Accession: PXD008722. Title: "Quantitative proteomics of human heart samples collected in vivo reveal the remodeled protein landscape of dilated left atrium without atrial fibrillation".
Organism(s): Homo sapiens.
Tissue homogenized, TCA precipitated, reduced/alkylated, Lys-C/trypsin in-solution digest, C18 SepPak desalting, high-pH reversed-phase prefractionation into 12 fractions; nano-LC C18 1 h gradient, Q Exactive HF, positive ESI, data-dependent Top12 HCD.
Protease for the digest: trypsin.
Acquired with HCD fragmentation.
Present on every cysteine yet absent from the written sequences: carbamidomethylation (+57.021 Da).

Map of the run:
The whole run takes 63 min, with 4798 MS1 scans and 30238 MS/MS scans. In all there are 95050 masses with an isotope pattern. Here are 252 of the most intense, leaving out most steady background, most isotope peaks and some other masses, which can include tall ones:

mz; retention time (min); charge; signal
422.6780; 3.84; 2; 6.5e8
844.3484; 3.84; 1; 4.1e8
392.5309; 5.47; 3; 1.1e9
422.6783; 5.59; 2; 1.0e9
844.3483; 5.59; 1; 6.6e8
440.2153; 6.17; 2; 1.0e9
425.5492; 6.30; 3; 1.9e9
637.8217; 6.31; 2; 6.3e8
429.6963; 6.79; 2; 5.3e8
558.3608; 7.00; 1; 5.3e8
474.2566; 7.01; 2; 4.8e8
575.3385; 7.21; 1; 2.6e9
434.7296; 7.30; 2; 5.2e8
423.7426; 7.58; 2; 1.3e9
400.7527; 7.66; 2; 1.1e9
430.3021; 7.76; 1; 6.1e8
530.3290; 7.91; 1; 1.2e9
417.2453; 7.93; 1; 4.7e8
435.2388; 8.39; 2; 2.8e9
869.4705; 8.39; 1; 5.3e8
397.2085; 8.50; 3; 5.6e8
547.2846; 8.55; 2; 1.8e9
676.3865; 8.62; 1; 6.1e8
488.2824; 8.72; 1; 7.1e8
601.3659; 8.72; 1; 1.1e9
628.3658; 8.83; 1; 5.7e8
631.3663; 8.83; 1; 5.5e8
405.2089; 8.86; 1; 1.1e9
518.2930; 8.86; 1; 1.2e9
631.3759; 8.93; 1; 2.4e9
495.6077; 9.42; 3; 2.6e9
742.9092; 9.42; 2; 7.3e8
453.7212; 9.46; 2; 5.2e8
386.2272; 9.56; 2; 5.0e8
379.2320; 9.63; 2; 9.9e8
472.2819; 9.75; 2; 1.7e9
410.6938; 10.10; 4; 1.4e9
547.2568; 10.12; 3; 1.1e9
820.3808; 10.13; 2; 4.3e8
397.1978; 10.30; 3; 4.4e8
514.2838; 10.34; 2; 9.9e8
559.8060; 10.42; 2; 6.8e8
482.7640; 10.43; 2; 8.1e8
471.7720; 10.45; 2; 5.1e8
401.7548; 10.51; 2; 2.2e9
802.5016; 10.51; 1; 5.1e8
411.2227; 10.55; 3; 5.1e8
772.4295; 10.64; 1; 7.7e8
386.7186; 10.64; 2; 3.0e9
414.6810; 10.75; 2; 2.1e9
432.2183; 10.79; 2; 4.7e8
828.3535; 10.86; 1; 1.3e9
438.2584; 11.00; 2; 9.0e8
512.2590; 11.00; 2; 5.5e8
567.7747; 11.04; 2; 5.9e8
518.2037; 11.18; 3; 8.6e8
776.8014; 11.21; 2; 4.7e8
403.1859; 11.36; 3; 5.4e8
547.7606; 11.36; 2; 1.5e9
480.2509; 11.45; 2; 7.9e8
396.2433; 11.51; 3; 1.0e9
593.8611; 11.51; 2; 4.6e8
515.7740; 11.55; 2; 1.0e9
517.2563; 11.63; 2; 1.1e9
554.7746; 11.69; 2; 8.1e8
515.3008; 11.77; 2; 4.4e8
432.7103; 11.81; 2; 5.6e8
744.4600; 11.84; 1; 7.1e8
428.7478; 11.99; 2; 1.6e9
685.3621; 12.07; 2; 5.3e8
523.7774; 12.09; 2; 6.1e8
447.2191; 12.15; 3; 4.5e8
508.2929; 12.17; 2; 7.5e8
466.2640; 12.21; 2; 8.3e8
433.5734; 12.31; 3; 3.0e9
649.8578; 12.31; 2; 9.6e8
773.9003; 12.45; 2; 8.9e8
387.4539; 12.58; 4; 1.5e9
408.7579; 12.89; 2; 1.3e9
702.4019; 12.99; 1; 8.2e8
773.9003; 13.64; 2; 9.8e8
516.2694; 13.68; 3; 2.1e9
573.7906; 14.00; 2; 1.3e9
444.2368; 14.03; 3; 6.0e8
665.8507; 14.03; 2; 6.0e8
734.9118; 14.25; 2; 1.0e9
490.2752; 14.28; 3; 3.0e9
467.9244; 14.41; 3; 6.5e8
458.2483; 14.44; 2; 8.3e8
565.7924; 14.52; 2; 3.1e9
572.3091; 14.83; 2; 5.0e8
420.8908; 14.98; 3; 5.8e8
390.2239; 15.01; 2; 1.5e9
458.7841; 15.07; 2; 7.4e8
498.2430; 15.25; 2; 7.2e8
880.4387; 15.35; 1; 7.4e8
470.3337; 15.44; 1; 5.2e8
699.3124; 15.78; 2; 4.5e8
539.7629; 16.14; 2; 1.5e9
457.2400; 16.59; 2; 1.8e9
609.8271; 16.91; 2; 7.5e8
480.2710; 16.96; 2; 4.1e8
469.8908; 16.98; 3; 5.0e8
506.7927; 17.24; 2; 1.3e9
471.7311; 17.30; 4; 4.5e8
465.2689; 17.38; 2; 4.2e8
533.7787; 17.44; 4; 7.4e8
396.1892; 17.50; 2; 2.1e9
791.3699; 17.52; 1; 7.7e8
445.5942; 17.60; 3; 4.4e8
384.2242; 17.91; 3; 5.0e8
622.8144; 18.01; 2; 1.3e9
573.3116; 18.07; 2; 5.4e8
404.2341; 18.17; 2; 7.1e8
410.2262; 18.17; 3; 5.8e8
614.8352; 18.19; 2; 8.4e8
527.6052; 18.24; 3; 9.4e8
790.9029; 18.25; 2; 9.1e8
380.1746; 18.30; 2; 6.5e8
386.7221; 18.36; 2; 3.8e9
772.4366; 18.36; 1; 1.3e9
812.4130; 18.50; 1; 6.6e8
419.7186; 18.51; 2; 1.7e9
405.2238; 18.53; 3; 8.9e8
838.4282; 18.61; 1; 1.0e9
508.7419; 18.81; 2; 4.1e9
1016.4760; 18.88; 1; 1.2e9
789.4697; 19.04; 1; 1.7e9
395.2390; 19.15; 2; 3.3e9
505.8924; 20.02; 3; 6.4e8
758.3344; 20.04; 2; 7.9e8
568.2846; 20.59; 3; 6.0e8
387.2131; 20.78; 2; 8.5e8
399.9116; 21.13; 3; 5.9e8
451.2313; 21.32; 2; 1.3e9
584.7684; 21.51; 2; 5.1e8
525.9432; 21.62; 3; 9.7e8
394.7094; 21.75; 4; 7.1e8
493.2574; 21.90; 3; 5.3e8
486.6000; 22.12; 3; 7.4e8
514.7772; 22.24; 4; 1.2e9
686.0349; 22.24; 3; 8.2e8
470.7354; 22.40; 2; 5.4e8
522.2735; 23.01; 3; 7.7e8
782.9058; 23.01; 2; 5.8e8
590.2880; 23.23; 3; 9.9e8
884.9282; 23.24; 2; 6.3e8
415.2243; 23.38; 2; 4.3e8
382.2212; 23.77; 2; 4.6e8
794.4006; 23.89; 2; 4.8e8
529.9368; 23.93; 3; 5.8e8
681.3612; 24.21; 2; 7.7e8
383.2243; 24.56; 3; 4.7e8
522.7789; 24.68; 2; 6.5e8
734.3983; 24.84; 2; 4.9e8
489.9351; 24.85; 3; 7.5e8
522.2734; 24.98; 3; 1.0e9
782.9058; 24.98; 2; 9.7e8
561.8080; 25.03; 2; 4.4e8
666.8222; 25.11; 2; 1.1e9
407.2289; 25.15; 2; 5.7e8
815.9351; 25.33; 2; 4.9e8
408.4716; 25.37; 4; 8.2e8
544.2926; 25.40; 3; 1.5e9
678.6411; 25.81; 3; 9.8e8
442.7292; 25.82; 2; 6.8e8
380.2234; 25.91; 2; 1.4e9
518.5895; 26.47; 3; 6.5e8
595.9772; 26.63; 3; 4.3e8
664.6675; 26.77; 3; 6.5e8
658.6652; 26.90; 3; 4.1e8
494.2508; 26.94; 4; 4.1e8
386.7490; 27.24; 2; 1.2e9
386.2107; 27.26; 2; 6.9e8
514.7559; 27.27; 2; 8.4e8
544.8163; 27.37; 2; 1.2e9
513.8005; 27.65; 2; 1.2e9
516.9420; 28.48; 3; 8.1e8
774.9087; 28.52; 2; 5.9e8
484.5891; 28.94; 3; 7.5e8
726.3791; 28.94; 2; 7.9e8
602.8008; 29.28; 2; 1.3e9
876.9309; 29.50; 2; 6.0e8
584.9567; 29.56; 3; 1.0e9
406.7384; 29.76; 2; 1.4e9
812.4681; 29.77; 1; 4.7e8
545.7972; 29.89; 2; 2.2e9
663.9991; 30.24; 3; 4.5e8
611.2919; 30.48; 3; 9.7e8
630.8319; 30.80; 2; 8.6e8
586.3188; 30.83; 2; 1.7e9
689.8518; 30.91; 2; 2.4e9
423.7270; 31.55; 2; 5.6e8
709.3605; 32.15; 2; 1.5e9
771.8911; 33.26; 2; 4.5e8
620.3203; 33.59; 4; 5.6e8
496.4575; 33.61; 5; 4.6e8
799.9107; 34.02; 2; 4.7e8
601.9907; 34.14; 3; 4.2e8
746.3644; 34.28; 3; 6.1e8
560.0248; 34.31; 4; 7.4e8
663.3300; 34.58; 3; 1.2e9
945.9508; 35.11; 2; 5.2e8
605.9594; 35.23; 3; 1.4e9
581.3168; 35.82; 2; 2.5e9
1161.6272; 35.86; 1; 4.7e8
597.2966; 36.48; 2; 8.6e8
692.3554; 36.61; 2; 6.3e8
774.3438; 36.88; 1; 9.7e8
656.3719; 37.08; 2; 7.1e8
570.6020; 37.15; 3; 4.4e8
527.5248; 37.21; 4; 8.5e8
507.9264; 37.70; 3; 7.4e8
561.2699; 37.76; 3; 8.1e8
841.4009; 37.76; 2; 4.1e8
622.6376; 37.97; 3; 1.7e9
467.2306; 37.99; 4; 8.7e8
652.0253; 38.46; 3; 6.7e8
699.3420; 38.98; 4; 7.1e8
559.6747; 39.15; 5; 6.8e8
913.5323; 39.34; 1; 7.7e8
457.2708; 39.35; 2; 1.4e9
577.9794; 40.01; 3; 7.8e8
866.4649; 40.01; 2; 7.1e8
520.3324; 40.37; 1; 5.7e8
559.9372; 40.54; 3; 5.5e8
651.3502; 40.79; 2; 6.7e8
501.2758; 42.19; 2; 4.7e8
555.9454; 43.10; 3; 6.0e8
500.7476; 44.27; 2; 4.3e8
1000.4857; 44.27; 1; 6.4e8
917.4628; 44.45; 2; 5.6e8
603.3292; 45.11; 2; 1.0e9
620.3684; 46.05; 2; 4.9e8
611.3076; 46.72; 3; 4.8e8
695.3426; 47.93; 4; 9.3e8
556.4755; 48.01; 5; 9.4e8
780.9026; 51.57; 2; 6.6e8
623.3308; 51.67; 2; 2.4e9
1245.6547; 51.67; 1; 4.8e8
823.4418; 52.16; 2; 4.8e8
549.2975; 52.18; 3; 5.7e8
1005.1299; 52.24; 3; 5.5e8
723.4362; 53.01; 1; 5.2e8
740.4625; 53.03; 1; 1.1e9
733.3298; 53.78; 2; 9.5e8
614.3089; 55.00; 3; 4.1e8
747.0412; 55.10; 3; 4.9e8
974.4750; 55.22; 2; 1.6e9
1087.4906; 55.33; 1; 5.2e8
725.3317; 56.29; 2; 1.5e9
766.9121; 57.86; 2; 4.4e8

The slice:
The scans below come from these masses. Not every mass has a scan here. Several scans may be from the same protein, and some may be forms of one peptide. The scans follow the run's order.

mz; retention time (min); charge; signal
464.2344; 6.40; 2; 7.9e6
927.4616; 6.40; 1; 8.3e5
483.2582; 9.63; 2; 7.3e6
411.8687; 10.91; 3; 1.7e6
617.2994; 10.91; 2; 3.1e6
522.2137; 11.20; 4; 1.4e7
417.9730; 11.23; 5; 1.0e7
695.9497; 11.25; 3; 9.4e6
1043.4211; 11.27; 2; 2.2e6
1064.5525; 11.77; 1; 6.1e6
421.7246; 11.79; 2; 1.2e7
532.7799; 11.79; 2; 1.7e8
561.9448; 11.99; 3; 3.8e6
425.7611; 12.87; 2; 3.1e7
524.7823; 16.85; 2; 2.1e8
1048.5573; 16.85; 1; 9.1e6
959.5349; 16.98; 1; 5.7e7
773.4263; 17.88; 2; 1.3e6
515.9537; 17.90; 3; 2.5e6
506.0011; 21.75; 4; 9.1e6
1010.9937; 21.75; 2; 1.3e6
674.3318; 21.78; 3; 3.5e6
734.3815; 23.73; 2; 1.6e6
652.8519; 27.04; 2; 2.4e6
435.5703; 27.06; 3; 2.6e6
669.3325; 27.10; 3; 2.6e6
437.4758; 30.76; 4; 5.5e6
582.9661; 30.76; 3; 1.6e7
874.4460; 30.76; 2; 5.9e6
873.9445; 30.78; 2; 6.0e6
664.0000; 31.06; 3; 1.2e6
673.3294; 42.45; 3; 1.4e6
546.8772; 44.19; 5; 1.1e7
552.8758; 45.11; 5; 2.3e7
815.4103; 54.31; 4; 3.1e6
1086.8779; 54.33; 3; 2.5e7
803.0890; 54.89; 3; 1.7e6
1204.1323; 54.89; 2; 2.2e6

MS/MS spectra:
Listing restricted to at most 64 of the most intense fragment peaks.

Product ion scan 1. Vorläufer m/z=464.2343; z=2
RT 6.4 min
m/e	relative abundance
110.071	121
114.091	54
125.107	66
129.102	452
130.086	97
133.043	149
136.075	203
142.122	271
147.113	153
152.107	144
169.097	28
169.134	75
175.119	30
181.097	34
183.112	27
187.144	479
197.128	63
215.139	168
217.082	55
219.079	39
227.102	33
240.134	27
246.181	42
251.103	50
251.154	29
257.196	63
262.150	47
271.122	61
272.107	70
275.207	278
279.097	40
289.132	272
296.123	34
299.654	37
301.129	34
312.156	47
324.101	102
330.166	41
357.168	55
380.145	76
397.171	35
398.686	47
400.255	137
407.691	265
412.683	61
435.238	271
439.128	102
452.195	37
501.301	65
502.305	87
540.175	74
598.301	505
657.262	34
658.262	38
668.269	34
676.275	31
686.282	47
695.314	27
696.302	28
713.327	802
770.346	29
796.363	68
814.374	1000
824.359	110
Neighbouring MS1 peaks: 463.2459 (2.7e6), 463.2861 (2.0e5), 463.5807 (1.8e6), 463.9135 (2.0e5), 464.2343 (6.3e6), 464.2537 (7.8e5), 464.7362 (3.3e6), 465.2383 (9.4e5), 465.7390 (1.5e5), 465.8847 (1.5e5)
Putative peptide: LTDYCKK - 99%
Fragment matches: y1 at 147.113, y2 at 275.207, y3 at 435.238, y4 at 598.301, y4(2+) at 299.654, y5 at 713.327, y5(2+) at 357.168, y6 at 814.374, y6(2+) at 407.691, b2 at 215.139, b3 at 330.166, y1-H2O at 129.102, y1-NH3 at 130.086, y2-H2O at 257.196, y5-H2O at 695.314, y5-NH3 at 696.302, y6-H2O at 796.363, y6-H2O(2+) at 398.686, b2-H2O at 197.128, b3-H2O at 312.156, a2 at 187.144, internal TD at 217.082, internal DY-CO at 251.103, internal DY at 279.097, internal CK at 289.132, internal YC at 324.101, internal TDY at 380.145, internal DYC at 439.128, internal YCK at 452.195, internal TDYC at 540.175, imm(C(cam)) at 133.043, imm(Y) at 136.075

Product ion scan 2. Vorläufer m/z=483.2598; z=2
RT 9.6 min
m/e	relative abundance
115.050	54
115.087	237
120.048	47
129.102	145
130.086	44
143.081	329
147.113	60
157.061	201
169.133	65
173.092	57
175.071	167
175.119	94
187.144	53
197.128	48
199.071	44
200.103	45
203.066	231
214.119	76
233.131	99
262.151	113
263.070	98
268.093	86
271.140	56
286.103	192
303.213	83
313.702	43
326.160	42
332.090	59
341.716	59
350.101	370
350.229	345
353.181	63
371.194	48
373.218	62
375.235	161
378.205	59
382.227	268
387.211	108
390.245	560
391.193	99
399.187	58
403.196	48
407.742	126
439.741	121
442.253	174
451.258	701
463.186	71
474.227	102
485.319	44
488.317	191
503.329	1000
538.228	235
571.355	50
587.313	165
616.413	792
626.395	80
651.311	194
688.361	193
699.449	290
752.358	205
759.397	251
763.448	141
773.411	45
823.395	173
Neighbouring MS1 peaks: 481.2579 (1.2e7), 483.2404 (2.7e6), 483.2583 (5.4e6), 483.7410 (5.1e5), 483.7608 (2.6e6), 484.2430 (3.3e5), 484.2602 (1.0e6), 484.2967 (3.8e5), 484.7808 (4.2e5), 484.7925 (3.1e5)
Putative peptide: SDM(ox)LLSRK - 99%
Fragment matches: y1 at 147.113, y2 at 303.213, y3 at 390.245, y4 at 503.329, y5 at 616.413, y6 at 763.448, y6(2+) at 382.227, y7(2+) at 439.741, b2 at 203.066, b3 at 350.101, b4 at 463.186, y1-H2O at 129.102, y1-NH3 at 130.086, y3-NH3 at 373.218, y4-H2O at 485.319, y6-CH4SO at 699.449, y6-CH4SO(2+) at 350.229, y7-CH4SO(2+) at 407.742, b3-CH4SO at 286.103, b3-H2O at 332.090, b4-CH4SO at 399.187, a2 at 175.071, p-CH4SO(2+) at 451.258

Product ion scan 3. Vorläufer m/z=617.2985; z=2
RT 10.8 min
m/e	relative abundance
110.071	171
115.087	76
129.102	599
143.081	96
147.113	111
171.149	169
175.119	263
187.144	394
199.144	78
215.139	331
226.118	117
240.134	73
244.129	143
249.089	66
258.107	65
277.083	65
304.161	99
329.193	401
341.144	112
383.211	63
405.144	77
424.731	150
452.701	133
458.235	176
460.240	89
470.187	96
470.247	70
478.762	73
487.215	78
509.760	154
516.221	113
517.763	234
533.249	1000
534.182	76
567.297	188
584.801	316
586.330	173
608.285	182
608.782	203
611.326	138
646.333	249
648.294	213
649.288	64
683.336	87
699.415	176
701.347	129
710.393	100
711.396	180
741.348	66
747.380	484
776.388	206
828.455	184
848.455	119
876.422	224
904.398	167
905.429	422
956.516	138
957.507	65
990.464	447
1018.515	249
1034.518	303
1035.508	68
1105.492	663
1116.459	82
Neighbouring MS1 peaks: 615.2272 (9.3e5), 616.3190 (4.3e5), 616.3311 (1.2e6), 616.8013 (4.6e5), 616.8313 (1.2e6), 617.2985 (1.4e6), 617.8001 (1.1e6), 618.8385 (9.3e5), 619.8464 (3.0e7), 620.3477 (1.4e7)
Putative peptide: KDNETIPCTR - 99%
Fragment matches: y1 at 175.119, y4 at 533.249, y5 at 646.333, y6 at 747.380, y7 at 876.422, y8 at 990.464, y9 at 1105.492, b2 at 244.129, b4 at 487.215, b6 at 701.347, y4-NH3 at 516.221, b2-H2O at 226.118, b3-NH3 at 341.144, b4-NH3 at 470.187, b6-H2O at 683.336, p-NH3(2+) at 608.782

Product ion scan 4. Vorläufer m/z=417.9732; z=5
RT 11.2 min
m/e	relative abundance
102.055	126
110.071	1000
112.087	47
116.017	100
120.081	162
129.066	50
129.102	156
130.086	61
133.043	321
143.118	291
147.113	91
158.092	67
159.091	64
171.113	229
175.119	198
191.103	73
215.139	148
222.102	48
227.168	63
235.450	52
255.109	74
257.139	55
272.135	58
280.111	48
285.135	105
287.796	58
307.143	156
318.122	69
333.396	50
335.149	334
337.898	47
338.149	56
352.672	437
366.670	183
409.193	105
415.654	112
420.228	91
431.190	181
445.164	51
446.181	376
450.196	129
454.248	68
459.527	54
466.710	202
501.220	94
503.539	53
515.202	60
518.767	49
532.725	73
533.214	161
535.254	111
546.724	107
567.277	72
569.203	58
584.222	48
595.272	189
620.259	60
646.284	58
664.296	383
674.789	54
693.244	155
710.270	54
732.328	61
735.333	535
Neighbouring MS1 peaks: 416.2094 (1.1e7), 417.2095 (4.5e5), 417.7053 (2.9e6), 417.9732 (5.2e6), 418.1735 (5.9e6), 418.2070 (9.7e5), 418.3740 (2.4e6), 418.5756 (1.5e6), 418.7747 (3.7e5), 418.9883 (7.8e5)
Putative peptide: DRHWHEACFHCSQCR - 99%
Fragment matches: y1 at 175.119, y2 at 335.149, y5 at 710.270, b2 at 272.135, b3 at 409.193, b4 at 595.272, b5 at 732.328, b5(2+) at 366.670, b6(2+) at 431.190, b6(3+) at 287.796, b7(2+) at 466.710, b8(2+) at 546.724, b9(2+) at 620.259, b10(3+) at 459.527, y1-NH3 at 158.092, y2-NH3 at 318.122, y3-NH3 at 446.181, y4-NH3 at 533.214, y5-NH3 at 693.244, y6-NH3(2+) at 415.654, y8-NH3(2+) at 569.203, b2-NH3 at 255.109, a4 at 567.277, internal FH-CO at 257.139, internal FH at 285.135, internal CFH at 445.164, imm(E) at 102.055, imm(H) at 110.071, imm(R-NH3) at 112.087, imm(F) at 120.081, imm(C(cam)) at 133.043, imm(W) at 159.091

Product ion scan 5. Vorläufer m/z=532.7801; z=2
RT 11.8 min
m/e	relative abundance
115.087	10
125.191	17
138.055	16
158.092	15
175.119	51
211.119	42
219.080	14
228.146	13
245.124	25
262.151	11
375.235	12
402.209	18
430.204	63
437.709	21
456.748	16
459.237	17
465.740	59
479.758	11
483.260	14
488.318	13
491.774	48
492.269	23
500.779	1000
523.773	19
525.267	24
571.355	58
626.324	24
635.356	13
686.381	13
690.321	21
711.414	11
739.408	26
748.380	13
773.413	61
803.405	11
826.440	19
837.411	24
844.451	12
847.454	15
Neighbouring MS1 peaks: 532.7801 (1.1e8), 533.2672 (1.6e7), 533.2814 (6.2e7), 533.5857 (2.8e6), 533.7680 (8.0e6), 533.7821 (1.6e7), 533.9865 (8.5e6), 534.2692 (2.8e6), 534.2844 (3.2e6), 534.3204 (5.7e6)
Putative peptide: ARSDM(ox)LLSR - 99%
Fragment matches: y1 at 175.119, y2 at 262.151, y3 at 375.235, y4 at 488.318, y5 at 635.356, y7 at 837.411, b2 at 228.146, b4 at 430.204, b6 at 690.321, b7 at 803.405, b7(2+) at 402.209, y1-NH3 at 158.092, y2-NH3 at 245.124, y5-CH4SO at 571.355, y6-CH4SO at 686.381, y7-CH4SO at 773.413, b2-NH3 at 211.119, b6-CH4SO at 626.324, b7-CH4SO at 739.408, b8-CH4SO at 826.440, p-CH4SO(2+) at 500.779, p-H2O(2+) at 523.773

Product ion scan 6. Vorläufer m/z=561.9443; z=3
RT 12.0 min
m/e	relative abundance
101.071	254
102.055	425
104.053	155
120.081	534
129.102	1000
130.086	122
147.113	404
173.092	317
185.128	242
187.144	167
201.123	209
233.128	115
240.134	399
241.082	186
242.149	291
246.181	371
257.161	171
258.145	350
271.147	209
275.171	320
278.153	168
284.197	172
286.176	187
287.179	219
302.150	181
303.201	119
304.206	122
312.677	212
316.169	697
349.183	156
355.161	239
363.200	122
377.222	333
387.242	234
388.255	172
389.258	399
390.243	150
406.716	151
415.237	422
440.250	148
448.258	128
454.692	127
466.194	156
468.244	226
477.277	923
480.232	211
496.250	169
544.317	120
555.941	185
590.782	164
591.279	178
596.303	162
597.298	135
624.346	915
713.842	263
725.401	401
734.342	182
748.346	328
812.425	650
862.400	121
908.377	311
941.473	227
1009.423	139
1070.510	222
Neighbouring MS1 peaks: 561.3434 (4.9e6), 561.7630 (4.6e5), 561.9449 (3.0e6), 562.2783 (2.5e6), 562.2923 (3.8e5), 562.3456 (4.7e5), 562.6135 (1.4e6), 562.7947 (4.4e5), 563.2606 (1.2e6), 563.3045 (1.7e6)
Putative peptide: EKDIQEESTFSSRK - 99%
Fragment matches: y1 at 147.113, y3 at 390.243, y4 at 477.277, y5 at 624.346, y5(2+) at 312.677, y6(2+) at 363.200, y7 at 812.425, y7(2+) at 406.716, y8 at 941.473, y9 at 1070.510, y12(2+) at 713.842, b2 at 258.145, y1-H2O at 129.102, y1-NH3 at 130.086, y10-H2O(2+) at 590.782, y10-NH3(2+) at 591.279, b2-H2O at 240.134, b3-H2O at 355.161, b4-H2O at 468.244, b5-H2O at 596.303, a1 at 102.055, p-H2O(3+) at 555.941, internal IQ at 242.149, imm(Q) at 101.071, imm(F) at 120.081

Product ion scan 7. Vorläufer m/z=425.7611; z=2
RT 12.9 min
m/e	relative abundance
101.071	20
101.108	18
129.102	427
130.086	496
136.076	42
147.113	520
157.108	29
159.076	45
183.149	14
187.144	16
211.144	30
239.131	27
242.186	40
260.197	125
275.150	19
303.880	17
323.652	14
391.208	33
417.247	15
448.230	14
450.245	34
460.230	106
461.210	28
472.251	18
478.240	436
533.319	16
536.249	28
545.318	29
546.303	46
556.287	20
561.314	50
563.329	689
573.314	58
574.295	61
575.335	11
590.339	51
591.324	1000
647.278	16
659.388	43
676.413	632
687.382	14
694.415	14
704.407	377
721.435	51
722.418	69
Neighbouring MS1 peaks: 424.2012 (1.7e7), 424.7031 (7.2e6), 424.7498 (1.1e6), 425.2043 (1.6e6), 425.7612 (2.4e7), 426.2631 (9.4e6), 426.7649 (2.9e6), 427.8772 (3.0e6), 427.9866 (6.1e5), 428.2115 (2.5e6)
Putative peptide: RYASLLK - 99%
Fragment matches: y1 at 147.113, y2 at 260.197, y6 at 694.415, b3 at 391.208, b4 at 478.240, b5 at 591.324, b6 at 704.407, y1-H2O at 129.102, y1-NH3 at 130.086, y2-H2O at 242.186, b4-H2O at 460.230, b4-NH3 at 461.210, b5-H2O at 573.314, b5-NH3 at 574.295, b6-NH3 at 687.382, a4 at 450.245, a5 at 563.329, a6 at 676.413, p-NH3(2+) at 417.247, internal AS at 159.076, imm(K) at 101.108, imm(Y) at 136.076

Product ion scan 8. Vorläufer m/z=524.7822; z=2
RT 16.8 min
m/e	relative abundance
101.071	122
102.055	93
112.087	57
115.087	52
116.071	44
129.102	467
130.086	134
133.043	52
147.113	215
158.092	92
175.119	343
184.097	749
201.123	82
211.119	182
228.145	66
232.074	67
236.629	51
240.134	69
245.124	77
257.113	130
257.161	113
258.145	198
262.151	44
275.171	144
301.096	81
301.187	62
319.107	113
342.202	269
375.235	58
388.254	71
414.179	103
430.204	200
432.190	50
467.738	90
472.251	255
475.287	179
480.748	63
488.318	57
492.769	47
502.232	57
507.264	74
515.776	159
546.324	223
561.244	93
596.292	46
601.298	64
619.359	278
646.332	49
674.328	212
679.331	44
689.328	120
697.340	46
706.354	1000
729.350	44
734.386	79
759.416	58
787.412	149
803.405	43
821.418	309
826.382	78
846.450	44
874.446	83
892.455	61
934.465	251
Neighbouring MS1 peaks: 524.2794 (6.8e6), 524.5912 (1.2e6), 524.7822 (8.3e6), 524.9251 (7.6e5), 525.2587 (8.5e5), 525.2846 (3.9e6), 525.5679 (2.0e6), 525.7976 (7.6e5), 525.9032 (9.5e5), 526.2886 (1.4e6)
Relative to scan 5, this peptide measures about 16.00 Da lighter. The peaks in common include that scan's b2, b4, y1, y2, y3 and y4. Shifted by that mass: scan 5's b6 to 674.328, b7 to 787.412, y5 to 619.359, y7 to 821.418.
Putative peptide: ARSDMLLSR - 99%
Fragment matches: y1 at 175.119, y2 at 262.151, y3 at 375.235, y4 at 488.318, y5 at 619.359, y6 at 734.386, y7 at 821.418, b2 at 228.145, b4 at 430.204, b5 at 561.244, b6 at 674.328, b7 at 787.412, b8 at 874.446, y1-NH3 at 158.092, y2-NH3 at 245.124, y7-H2O at 803.405, y8-NH3(2+) at 480.748, b2-NH3 at 211.119, a6 at 646.332, a7 at 759.416, a8 at 846.450, p-H2O(2+) at 515.776, imm(R-NH3) at 112.087

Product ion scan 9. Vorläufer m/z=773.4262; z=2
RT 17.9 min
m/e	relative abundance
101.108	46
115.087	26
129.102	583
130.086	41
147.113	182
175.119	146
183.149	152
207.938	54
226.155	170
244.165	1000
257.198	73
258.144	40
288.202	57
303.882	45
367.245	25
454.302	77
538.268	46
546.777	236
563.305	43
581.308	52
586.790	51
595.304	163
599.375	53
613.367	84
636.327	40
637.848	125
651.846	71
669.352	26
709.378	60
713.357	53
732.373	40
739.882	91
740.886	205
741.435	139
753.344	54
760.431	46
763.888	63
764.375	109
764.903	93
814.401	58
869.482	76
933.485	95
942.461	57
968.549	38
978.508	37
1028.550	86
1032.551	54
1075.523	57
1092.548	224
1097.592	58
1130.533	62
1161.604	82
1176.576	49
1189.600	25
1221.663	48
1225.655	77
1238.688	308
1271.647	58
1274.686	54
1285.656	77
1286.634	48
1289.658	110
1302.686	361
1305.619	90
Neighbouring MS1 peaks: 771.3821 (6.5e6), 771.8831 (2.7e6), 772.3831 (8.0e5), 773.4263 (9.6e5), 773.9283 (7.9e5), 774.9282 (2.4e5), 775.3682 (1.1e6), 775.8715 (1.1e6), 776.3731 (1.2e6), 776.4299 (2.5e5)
Putative peptide: KKQEVFM(ox)ANPIPK - 99%
Fragment matches: y1 at 147.113, y2 at 244.165, y4 at 454.302, y8 at 933.485, y9 at 1032.551, y10 at 1161.604, y11 at 1289.658, y12(2+) at 709.378, b2 at 257.198, b5 at 613.367, b6 at 760.431, b8 at 978.508, b9 at 1092.548, b9(2+) at 546.777, b10 at 1189.600, b10(2+) at 595.304, b11 at 1302.686, b11(2+) at 651.846, y1-H2O at 129.102, y1-NH3 at 130.086, y2-H2O at 226.155, y8-CH4SO at 869.482, y9-CH4SO at 968.549, y10-CH4SO at 1097.592, y11-CH4SO at 1225.655, y11-H2O at 1271.647, y11-H2O(2+) at 636.327, b3-H2O at 367.245, b9-CH4SO at 1028.550, b9-NH3 at 1075.523, b9-NH3(2+) at 538.268, b10-NH3(2+) at 586.790, b11-CH4SO at 1238.688, b11-NH3 at 1285.656, a1 at 101.108, a11 at 1274.686

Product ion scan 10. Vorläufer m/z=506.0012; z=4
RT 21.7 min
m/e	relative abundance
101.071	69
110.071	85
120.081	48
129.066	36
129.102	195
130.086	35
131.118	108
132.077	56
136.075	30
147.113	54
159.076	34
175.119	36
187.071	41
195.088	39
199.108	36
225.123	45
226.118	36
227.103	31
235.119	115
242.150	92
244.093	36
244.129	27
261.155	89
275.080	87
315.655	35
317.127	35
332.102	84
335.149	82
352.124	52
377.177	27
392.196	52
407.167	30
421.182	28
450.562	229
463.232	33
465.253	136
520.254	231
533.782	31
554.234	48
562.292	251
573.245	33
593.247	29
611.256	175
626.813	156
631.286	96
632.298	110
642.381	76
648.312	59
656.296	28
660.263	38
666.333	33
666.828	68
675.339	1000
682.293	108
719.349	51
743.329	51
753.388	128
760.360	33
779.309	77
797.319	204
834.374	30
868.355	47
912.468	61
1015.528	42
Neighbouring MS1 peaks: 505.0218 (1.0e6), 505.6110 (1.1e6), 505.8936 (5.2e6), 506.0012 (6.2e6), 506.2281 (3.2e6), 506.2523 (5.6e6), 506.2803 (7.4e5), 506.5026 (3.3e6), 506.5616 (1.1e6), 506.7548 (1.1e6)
Putative peptide: LQNCGVPEGHPVRLECR - 99%
Fragment matches: y1 at 175.119, y2 at 335.149, y7(2+) at 465.253, y8(2+) at 533.782, y9(2+) at 562.292, y10(2+) at 626.813, y11(2+) at 675.339, y11(3+) at 450.562, y13(2+) at 753.388, b2 at 242.150, b5 at 573.245, y7-NH3 at 912.468, y11-H2O(2+) at 666.333, y11-NH3(2+) at 666.828, b2-NH3 at 225.123, internal EG-CO at 159.076, internal EG at 187.071, internal GH at 195.088, internal PE-CO at 199.108, internal PE at 227.103, internal NC at 275.080, internal CGV at 317.127, internal NCG at 332.102, internal PEGH at 421.182, imm(Q) at 101.071, imm(H) at 110.071
Probably mixed in: HPGDFGADAQGAMNK (3+, m/z 505.89): y1 at 147.113, b2 at 235.119, y2 at 261.155, y3 at 392.196, b4 at 407.167, y4 at 463.232, y5 at 520.254, b5 at 554.234, b6 at 611.256, y6 at 648.312, b7 at 682.293, y7 at 719.349, b8 at 797.319, y8 at 834.374, b9 at 868.355

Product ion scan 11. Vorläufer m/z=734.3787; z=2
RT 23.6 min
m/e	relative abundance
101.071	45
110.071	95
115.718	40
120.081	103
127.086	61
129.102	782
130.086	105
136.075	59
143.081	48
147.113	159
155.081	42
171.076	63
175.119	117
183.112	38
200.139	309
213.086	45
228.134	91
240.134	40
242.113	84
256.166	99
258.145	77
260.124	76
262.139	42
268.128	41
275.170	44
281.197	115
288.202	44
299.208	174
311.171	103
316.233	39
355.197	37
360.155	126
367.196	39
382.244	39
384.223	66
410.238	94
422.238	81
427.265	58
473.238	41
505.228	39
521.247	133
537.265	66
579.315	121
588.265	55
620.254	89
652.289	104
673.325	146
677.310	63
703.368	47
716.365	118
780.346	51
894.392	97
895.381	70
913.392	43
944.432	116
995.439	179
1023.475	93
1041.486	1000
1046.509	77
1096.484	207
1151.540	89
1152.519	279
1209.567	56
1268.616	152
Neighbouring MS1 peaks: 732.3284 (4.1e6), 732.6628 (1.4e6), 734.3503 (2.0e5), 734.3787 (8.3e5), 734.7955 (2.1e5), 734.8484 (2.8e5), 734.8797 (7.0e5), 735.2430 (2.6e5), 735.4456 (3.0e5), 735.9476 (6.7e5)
Putative peptide: AKVQP(ox)YLDDFQK - 55%
Fragment matches: y1 at 147.113, y2 at 275.170, y3 at 422.238, y4 at 537.265, y5 at 652.289, y8 at 1041.486, y8(2+) at 521.247, y10 at 1268.616, b2 at 200.139, b3 at 299.208, b4 at 427.265, b6 at 703.368, b9 at 1046.509, y1-H2O at 129.102, y1-NH3 at 130.086, y2-NH3 at 258.145, y8-H2O at 1023.475, y9-H2O at 1151.540, y9-NH3 at 1152.519, b2-NH3 at 183.112, b3-H2O at 281.197, b4-NH3 at 410.238, internal VQ at 228.134, internal QP(ox) at 242.113, internal P(ox)YLD at 505.228, internal P(ox)YLDD at 620.254, imm(Q) at 101.071, imm(F) at 120.081, imm(Y) at 136.075

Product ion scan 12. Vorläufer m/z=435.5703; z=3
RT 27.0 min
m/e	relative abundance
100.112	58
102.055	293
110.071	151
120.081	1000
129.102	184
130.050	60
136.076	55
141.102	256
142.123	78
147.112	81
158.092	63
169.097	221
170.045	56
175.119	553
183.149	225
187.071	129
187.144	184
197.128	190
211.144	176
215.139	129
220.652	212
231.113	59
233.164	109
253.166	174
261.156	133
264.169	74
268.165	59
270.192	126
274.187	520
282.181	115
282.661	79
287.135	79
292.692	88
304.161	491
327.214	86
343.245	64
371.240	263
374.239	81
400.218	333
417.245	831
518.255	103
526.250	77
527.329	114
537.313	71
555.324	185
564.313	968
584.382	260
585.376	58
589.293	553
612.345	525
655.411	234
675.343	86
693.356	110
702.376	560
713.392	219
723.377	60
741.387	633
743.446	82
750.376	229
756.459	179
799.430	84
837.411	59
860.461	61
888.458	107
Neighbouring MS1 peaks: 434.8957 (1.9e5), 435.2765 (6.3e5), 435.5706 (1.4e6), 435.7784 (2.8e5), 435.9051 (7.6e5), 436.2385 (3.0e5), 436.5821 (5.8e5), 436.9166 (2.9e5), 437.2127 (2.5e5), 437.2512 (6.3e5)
Putative peptide: IRTPSGEFLER - 99%
Fragment matches: y1 at 175.119, y2 at 304.161, y3 at 417.245, y4 at 564.313, y4(2+) at 282.661, y5 at 693.356, y6 at 750.376, y7 at 837.411, y9(2+) at 518.255, b2 at 270.192, b3 at 371.240, b5 at 555.324, b6 at 612.345, b7 at 741.387, b8 at 888.458, y1-NH3 at 158.092, y2-NH3 at 287.135, y3-NH3 at 400.218, y5-H2O at 675.343, b2-NH3 at 253.166, b5-H2O at 537.313, b7-H2O at 723.377, a3 at 343.245, a5 at 527.329, a7 at 713.392, a8 at 860.461, internal GE at 187.071, imm(E) at 102.055, imm(F) at 120.081

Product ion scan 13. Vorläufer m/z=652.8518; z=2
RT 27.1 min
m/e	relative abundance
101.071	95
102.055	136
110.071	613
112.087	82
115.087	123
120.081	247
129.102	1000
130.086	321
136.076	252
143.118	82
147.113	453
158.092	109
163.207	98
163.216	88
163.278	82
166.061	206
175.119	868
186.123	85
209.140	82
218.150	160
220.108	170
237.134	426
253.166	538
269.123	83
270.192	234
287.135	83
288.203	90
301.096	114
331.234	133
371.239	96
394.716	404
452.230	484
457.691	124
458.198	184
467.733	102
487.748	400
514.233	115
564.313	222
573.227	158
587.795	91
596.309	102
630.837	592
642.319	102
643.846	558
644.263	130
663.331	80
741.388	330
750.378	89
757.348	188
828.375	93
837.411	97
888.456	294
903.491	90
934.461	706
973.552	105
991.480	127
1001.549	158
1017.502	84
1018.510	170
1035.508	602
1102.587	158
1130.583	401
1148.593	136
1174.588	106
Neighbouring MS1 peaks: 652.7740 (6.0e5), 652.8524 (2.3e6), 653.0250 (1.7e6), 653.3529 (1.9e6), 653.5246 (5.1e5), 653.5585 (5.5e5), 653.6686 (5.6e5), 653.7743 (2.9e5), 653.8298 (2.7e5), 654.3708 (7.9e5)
The same neutral mass as scan 12, in a different charge state and at about the same time. The peaks in common include scan 12's b2, b3, b7, b8, y1, y4, y6 and y7.
Putative peptide: IRTPSGEFLER - 99%
Fragment matches: y1 at 175.119, y4 at 564.313, y6 at 750.378, y7 at 837.411, y8 at 934.461, y8(2+) at 467.733, y9 at 1035.508, y10(2+) at 596.309, b2 at 270.192, b3 at 371.239, b7 at 741.388, b8 at 888.456, b9 at 1001.549, b10 at 1130.583, y1-NH3 at 158.092, y2-NH3 at 287.135, y9-H2O at 1017.502, y10-NH3 at 1174.588, y10-NH3(2+) at 587.795, b2-NH3 at 253.166, a9 at 973.552, a10 at 1102.587, p-H2O(2+) at 643.846, imm(E) at 102.055, imm(R-NH3) at 112.087, imm(F) at 120.081

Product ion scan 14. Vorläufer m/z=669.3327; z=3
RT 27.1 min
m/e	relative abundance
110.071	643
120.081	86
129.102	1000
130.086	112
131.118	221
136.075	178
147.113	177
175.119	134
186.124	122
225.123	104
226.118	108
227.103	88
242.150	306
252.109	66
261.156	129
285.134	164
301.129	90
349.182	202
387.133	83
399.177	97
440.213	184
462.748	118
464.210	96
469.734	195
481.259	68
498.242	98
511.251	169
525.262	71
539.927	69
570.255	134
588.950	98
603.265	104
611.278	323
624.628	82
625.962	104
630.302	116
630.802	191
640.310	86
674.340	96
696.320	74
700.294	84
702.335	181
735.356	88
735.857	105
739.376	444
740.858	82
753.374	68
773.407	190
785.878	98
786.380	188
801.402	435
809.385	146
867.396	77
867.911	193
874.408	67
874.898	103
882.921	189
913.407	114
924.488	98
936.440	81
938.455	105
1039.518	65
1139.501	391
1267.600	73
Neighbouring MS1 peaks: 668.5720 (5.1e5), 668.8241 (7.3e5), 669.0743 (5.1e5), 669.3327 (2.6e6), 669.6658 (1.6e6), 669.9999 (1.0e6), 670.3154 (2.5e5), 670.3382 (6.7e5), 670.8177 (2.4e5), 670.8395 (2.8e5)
Putative peptide: not identified

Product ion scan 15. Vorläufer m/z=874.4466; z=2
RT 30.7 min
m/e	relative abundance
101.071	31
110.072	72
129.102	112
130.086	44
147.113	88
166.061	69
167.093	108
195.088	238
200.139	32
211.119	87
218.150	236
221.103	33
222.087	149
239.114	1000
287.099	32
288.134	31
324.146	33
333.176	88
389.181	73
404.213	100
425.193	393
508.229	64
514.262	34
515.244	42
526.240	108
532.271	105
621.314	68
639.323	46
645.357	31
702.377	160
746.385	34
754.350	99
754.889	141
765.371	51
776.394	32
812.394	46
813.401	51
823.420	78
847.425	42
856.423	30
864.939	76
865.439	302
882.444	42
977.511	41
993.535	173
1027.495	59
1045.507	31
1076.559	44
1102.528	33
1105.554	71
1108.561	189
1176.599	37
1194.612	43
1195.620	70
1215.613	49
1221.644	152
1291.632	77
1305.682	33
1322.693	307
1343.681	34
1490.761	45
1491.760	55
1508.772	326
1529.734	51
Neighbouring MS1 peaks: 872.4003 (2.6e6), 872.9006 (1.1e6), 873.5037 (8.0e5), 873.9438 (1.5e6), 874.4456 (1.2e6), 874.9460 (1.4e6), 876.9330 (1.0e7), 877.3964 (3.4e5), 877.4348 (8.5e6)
Putative peptide: THWTLDKYGIQADAK as its M+1 isotope - 99%
Fragment matches: y1 at 147.113, y2 at 218.150, y3 at 333.176, y4 at 404.213, y5 at 532.271, y6 at 645.357, y7 at 702.377, y8 at 865.439, y9 at 993.535, y10 at 1108.561, y11 at 1221.644, y12 at 1322.693, y13 at 1508.772, y13(2+) at 754.889, y14(2+) at 823.420, b2 at 239.114, b3 at 425.193, b4 at 526.240, b5 at 639.323, b6 at 754.350, b7 at 882.444, b8 at 1045.507, b9 at 1102.528, b10 at 1215.613, b11 at 1343.681, b13 at 1529.734, b13(2+) at 765.371, y1-H2O at 129.102, y1-NH3 at 130.086, y2-H2O at 200.139, y5-H2O at 514.262, y5-NH3 at 515.244, y8-H2O at 847.425, y13-H2O at 1490.761, b2-H2O at 221.103, b4-H2O at 508.229, b5-H2O at 621.314, b8-H2O at 1027.495, a2 at 211.119, p-H2O(2+) at 864.939, internal WT at 288.134, internal HW at 324.146, imm(Q) at 101.071, imm(H) at 110.072, y13-H2O 13C at 1491.760

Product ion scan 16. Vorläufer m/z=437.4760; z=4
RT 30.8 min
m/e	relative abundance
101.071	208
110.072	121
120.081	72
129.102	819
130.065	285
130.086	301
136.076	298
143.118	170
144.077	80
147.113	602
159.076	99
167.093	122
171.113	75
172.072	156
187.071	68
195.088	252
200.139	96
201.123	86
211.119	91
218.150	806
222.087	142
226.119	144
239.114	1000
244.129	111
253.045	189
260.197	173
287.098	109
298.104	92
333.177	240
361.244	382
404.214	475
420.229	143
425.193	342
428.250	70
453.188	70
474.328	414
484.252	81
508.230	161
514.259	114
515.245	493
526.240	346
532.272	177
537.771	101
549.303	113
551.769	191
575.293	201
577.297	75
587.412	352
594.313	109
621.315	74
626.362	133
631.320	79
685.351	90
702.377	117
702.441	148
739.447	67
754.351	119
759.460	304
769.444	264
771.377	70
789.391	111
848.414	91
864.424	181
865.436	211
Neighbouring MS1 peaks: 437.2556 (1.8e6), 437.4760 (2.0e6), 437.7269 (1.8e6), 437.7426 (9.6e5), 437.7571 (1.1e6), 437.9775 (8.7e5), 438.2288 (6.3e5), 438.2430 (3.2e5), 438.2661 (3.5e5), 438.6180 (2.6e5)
Putative peptide: THWTLDKYGIQADAK - 99%
Fragment matches: y1 at 147.113, y2 at 218.150, y3 at 333.177, y3(2+) at 167.093, y4 at 404.214, y5 at 532.272, y7 at 702.377, y8 at 865.436, b2 at 239.114, b3 at 425.193, b4 at 526.240, b6 at 754.351, b9(2+) at 551.769, y1-H2O at 129.102, y1-NH3 at 130.086, y2-H2O at 200.139, y2-NH3 at 201.123, y5-H2O at 514.259, y5-NH3 at 515.245, y7-NH3 at 685.351, y8-NH3 at 848.414, b4-H2O at 508.230, b5-H2O at 621.315, a2 at 211.119, internal GI-CO at 143.118, internal AD-CO at 159.076, internal GI at 171.113, internal AD at 187.071, internal DK at 244.129, imm(Q) at 101.071, imm(H) at 110.072, imm(Y) at 136.076

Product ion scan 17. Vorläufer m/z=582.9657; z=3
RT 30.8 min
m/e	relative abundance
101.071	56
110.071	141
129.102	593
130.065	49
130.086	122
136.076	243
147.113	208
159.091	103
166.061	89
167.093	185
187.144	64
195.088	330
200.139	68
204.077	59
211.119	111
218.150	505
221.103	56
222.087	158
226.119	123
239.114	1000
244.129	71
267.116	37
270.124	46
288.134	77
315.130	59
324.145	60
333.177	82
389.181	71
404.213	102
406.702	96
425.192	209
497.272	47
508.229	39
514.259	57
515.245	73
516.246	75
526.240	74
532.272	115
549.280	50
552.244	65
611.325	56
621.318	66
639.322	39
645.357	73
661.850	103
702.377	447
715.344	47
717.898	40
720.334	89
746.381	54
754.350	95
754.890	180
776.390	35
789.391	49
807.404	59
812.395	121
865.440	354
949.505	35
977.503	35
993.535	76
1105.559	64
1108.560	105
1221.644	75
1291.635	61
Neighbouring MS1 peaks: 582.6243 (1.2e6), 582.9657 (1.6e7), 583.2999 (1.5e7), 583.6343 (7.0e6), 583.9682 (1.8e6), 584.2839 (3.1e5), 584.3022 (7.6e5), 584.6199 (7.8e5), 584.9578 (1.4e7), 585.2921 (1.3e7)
Same neutral mass as scan 16, at another charge and at about the same time. Recurring here: scan 16's y1, y2, y3, y3(2+), y4, y5, y7 and y8.
Putative peptide: THWTLDKYGIQADAK - 99%
Fragment matches: y1 at 147.113, y2 at 218.150, y3 at 333.177, y3(2+) at 167.093, y4 at 404.213, y5 at 532.272, y6 at 645.357, y7 at 702.377, y8 at 865.440, y9 at 993.535, y9(2+) at 497.272, y10 at 1108.560, y11 at 1221.644, y11(2+) at 611.325, y12(2+) at 661.850, y13(2+) at 754.890, y14(3+) at 549.280, b2 at 239.114, b3 at 425.192, b4 at 526.240, b5 at 639.322, b6 at 754.350, y1-H2O at 129.102, y1-NH3 at 130.086, y2-H2O at 200.139, y5-H2O at 514.259, y5-NH3 at 515.245, y13-NH3(2+) at 746.381, b2-H2O at 221.103, b4-H2O at 508.229, b5-H2O at 621.318, a2 at 211.119, internal DK at 244.129, internal WT-H2O at 270.124, internal WT at 288.134, internal QAD at 315.130, internal HW at 324.145, internal WTLD at 516.246, imm(Q) at 101.071, imm(H) at 110.071, imm(Y) at 136.076, imm(W) at 159.091

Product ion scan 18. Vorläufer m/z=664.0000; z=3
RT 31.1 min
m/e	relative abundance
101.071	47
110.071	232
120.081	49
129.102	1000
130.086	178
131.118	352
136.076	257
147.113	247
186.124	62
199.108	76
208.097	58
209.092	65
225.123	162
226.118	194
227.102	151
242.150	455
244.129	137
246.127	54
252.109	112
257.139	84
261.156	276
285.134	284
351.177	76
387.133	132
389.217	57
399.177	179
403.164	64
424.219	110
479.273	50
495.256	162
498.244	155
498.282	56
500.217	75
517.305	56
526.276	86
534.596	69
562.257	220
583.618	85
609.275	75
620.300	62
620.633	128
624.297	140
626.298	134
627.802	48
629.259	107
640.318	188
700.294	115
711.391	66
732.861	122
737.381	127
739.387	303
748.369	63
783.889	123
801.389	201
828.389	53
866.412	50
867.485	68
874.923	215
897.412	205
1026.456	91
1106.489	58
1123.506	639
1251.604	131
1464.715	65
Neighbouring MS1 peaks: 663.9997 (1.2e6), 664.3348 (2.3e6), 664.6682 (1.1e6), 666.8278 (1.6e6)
Putative peptide: LQFHNVKPECLEAYNK - 99%
Fragment matches: y1 at 147.113, y2 at 261.156, y3 at 424.219, y4 at 495.256, y5 at 624.297, y6 at 737.381, y7 at 897.412, y8 at 1026.456, y9 at 1123.506, y9(2+) at 562.257, y10 at 1251.604, y10(2+) at 626.298, y12 at 1464.715, y12(2+) at 732.861, y13(2+) at 801.389, y13(3+) at 534.596, y14(2+) at 874.923, y14(3+) at 583.618, b2 at 242.150, b3 at 389.217, b4 at 526.276, b5 at 640.318, b6 at 739.387, b7 at 867.485, b12(2+) at 748.369, b13(2+) at 783.889, y1-H2O at 129.102, y1-NH3 at 130.086, y2-NH3 at 244.129, y9-NH3 at 1106.489, y14-NH3(2+) at 866.412, b2-NH3 at 225.123, a4 at 498.282, a6 at 711.391, internal PE-CO at 199.108, internal PE-H2O at 209.092, internal PE at 227.102, internal HN at 252.109, internal FH-CO at 257.139, internal FH at 285.134, internal HNV at 351.177, internal PEC at 387.133, internal FHN at 399.177, internal ECL at 403.164, internal HNVK at 479.273, internal FHNV at 498.244, internal PECL at 500.217, internal PECLE at 629.259, internal PECLEA at 700.294, imm(Q) at 101.071, imm(H) at 110.071, imm(F) at 120.081, imm(Y) at 136.076

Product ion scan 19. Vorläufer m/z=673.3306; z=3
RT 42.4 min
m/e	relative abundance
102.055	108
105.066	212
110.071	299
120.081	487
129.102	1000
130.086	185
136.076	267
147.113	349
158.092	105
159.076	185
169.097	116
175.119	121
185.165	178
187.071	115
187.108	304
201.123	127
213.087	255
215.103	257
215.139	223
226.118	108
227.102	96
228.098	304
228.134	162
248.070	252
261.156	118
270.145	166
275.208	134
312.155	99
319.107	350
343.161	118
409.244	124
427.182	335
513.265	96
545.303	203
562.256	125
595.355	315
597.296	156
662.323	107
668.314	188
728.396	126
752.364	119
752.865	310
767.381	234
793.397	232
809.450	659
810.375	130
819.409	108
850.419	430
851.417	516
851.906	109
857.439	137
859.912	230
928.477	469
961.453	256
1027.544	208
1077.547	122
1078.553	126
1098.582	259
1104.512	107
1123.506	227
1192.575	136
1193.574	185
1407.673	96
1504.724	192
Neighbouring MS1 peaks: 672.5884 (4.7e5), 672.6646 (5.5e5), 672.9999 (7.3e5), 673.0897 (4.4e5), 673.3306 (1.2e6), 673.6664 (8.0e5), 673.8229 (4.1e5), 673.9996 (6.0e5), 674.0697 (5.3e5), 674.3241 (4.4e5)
Putative peptide: (fo)-LQFHNVKPECLEAYNK - 40%
Fragment matches: y1 at 147.113, y2 at 261.156, y9 at 1123.506, y9(2+) at 562.256, b2 at 270.145, b5 at 668.314, b6 at 767.381, y1-H2O at 129.102, y1-NH3 at 130.086, imm(E) at 102.055, imm(H) at 110.071, imm(F) at 120.081, imm(Y) at 136.076

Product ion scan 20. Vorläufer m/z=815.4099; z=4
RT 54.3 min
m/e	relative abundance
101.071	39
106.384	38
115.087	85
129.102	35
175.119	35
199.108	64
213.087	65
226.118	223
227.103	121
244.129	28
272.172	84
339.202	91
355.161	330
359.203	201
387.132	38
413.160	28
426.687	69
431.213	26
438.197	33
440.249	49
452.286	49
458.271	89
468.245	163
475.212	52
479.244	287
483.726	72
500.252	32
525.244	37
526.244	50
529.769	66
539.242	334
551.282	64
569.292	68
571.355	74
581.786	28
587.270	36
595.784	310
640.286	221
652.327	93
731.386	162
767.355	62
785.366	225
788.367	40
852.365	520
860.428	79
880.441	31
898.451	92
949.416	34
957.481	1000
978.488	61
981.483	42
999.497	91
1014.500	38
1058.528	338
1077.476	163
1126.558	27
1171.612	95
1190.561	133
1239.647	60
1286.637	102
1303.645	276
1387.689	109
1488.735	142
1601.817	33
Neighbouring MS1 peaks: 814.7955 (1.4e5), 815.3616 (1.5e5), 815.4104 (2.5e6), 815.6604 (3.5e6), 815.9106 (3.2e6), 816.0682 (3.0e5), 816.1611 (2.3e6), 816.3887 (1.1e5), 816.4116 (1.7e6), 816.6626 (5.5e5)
Putative peptide: M(ox)QHLNPDPQLIPEQITTDITPECLVSPR - 99%
Fragment matches: y1 at 175.119, y2 at 272.172, y3 at 359.203, y4 at 458.271, y5 at 571.355, y6 at 731.386, y7 at 860.428, y8 at 957.481, y8(2+) at 479.244, y9 at 1058.528, y9(2+) at 529.769, y10 at 1171.612, y11 at 1286.637, y12 at 1387.689, y13 at 1488.735, y14 at 1601.817, y17(2+) at 978.488, b3 at 413.160, b4 at 526.244, b5 at 640.286, b7 at 852.365, b7(2+) at 426.687, b8 at 949.416, b8(2+) at 475.212, b9 at 1077.476, b9(2+) at 539.242, b10 at 1190.561, b10(2+) at 595.784, b11 at 1303.645, b11(2+) at 652.327, b7-CH4SO at 788.367, b10-CH4SO at 1126.558, b10-NH3(2+) at 587.270, b11-CH4SO at 1239.647, internal TP at 199.108, internal PD at 213.087, internal PQ at 226.118, internal PE at 227.103, internal PQL at 339.202, internal PEQ at 355.161, internal PEC at 387.132, internal ITTD at 431.213, internal PDPQ at 438.197, internal PQLI at 452.286, internal IPEQ at 468.245, internal PDPQL at 551.282, internal PEQIT at 569.292, imm(Q) at 101.071

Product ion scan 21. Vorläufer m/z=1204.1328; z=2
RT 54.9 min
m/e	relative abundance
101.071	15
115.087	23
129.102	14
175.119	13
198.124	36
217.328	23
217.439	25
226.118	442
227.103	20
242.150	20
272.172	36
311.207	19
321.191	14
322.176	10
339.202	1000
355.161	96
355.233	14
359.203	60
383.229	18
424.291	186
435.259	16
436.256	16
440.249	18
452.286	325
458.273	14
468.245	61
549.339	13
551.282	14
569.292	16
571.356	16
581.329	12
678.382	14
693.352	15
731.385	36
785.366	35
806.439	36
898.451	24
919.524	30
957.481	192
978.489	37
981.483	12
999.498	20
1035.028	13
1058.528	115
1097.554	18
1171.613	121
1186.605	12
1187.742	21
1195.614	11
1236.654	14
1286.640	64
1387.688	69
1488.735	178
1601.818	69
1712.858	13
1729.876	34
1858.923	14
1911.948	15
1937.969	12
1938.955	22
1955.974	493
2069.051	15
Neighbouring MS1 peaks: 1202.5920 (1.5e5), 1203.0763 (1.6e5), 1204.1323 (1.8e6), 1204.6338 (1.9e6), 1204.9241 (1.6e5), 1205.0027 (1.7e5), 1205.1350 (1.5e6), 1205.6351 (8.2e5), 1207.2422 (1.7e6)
Compared with scan 20, the neutral mass is about 851.36 Da lighter. Recurring here: that scan's y8, y9, y10, y11, y12, y13, y14 and y17(2+). Shifted by that mass: scan 20's b9 to 226.118 (b2 here), b10 to 339.202 (b3 here), b11 to 452.286 (b4 here).
Putative peptide: PQLIPEQITTDITPECLVSPR - 99%
Fragment matches: y1 at 175.119, y2 at 272.172, y3 at 359.203, y4 at 458.273, y5 at 571.356, y6 at 731.385, y8 at 957.481, y9 at 1058.528, y10 at 1171.613, y11 at 1286.640, y12 at 1387.688, y13 at 1488.735, y14 at 1601.818, y15 at 1729.876, y16 at 1858.923, y17 at 1955.974, y17(2+) at 978.489, y18 at 2069.051, y18(2+) at 1035.028, b2 at 226.118, b3 at 339.202, b4 at 452.286, b5 at 549.339, b6 at 678.382, b7 at 806.439, b8 at 919.524, b11 at 1236.654, y15-NH3 at 1712.858, y17-H2O at 1937.969, y17-NH3 at 1938.955, b3-H2O at 321.191, b3-NH3 at 322.176, b4-NH3 at 435.259, a2 at 198.124, a3 at 311.207, a4 at 424.291, p-NH3(2+) at 1195.614, internal PE at 227.103, internal QL at 242.150, internal PEQ at 355.161, internal QLI at 355.233, internal IPEQ at 468.245, internal PEQIT at 569.292, imm(Q) at 101.071

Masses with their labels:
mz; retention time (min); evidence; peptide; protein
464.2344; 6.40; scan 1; LTDYCKK; LRPPRC
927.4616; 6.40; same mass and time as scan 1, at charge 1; LTDYCKK; LRPPRC
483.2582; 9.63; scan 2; SDM(ox)LLSRK; NIPSNAP2
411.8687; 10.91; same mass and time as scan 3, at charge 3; KDNETIPCTR; MYPN
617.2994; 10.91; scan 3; KDNETIPCTR; MYPN
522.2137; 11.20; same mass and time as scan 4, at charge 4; DRHWHEACFHCSQCR; FHL2
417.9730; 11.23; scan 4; DRHWHEACFHCSQCR; FHL2
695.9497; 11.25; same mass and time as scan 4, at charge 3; DRHWHEACFHCSQCR; FHL2
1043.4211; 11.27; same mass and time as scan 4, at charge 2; DRHWHEACFHCSQCR; FHL2
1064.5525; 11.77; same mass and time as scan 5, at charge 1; ARSDM(ox)LLSR; NIPSNAP2
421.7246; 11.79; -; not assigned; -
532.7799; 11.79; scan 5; ARSDM(ox)LLSR; NIPSNAP2
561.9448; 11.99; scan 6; EKDIQEESTFSSRK; LRPPRC
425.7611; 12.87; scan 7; RYASLLK; LRPPRC
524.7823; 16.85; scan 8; ARSDMLLSR; NIPSNAP2
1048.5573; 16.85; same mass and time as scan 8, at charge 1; ARSDMLLSR; NIPSNAP2
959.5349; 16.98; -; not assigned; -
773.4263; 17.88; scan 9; KKQEVFM(ox)ANPIPK; DHRS7C
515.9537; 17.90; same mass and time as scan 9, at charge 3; KKQEVFM(ox)ANPIPK; DHRS7C
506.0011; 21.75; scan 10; LQNCGVPEGHPVRLECR; MYPN
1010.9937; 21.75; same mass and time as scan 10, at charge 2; LQNCGVPEGHPVRLECR; MYPN
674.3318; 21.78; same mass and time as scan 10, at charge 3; LQNCGVPEGHPVRLECR; MYPN
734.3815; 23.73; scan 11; AKVQP(ox)YLDDFQK (uncertain); APOA1, if the peptide is right
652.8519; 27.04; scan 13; IRTPSGEFLER; FAF1
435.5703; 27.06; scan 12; IRTPSGEFLER; FAF1
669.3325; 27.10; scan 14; not assigned; -
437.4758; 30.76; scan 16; THWTLDKYGIQADAK; FERMT2
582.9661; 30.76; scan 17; THWTLDKYGIQADAK; FERMT2
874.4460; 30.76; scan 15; THWTLDKYGIQADAK as its M+1 isotope; FERMT2
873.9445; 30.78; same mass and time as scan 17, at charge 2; THWTLDKYGIQADAK; FERMT2
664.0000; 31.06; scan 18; LQFHNVKPECLEAYNK; NIPSNAP2
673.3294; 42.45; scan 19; (fo)-LQFHNVKPECLEAYNK (only a guess); NIPSNAP2, if the peptide is right
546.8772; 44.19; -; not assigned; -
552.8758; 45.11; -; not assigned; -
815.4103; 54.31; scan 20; M(ox)QHLNPDPQLIPEQITTDITPECLVSPR; FERMT2
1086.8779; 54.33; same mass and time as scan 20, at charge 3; M(ox)QHLNPDPQLIPEQITTDITPECLVSPR; FERMT2
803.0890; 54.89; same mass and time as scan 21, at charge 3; PQLIPEQITTDITPECLVSPR; FERMT2
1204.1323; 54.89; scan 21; PQLIPEQITTDITPECLVSPR; FERMT2

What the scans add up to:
- Scans 1, 6 and 7: 3 peptides of Leucine-rich PPR motif-containing protein, mitochondrial (LRPPRC, P42704). These scans cover residues 65-78, 390-396 and 1358-1364 of its 1394 residues.
- Scans 2, 5, 8 and 18: 3 peptides of Protein NipSnap homolog 2 (NIPSNAP2, O75323). These scans cover residues 76-91 and 156-165 of its 286 residues. Scan 19 may belong here too.
- Scans 3 and 10: 2 peptides of Myopalladin (MYPN, Q86TC9). These scans cover residues 1178-1194 and 1207-1216 of its 1320 residues.
- Scans 15, 16, 17, 20 and 21: 3 peptides of Fermitin family homolog 2 (FERMT2, Q96AC1). These scans cover residues 75-89 and 498-525 of its 680 residues.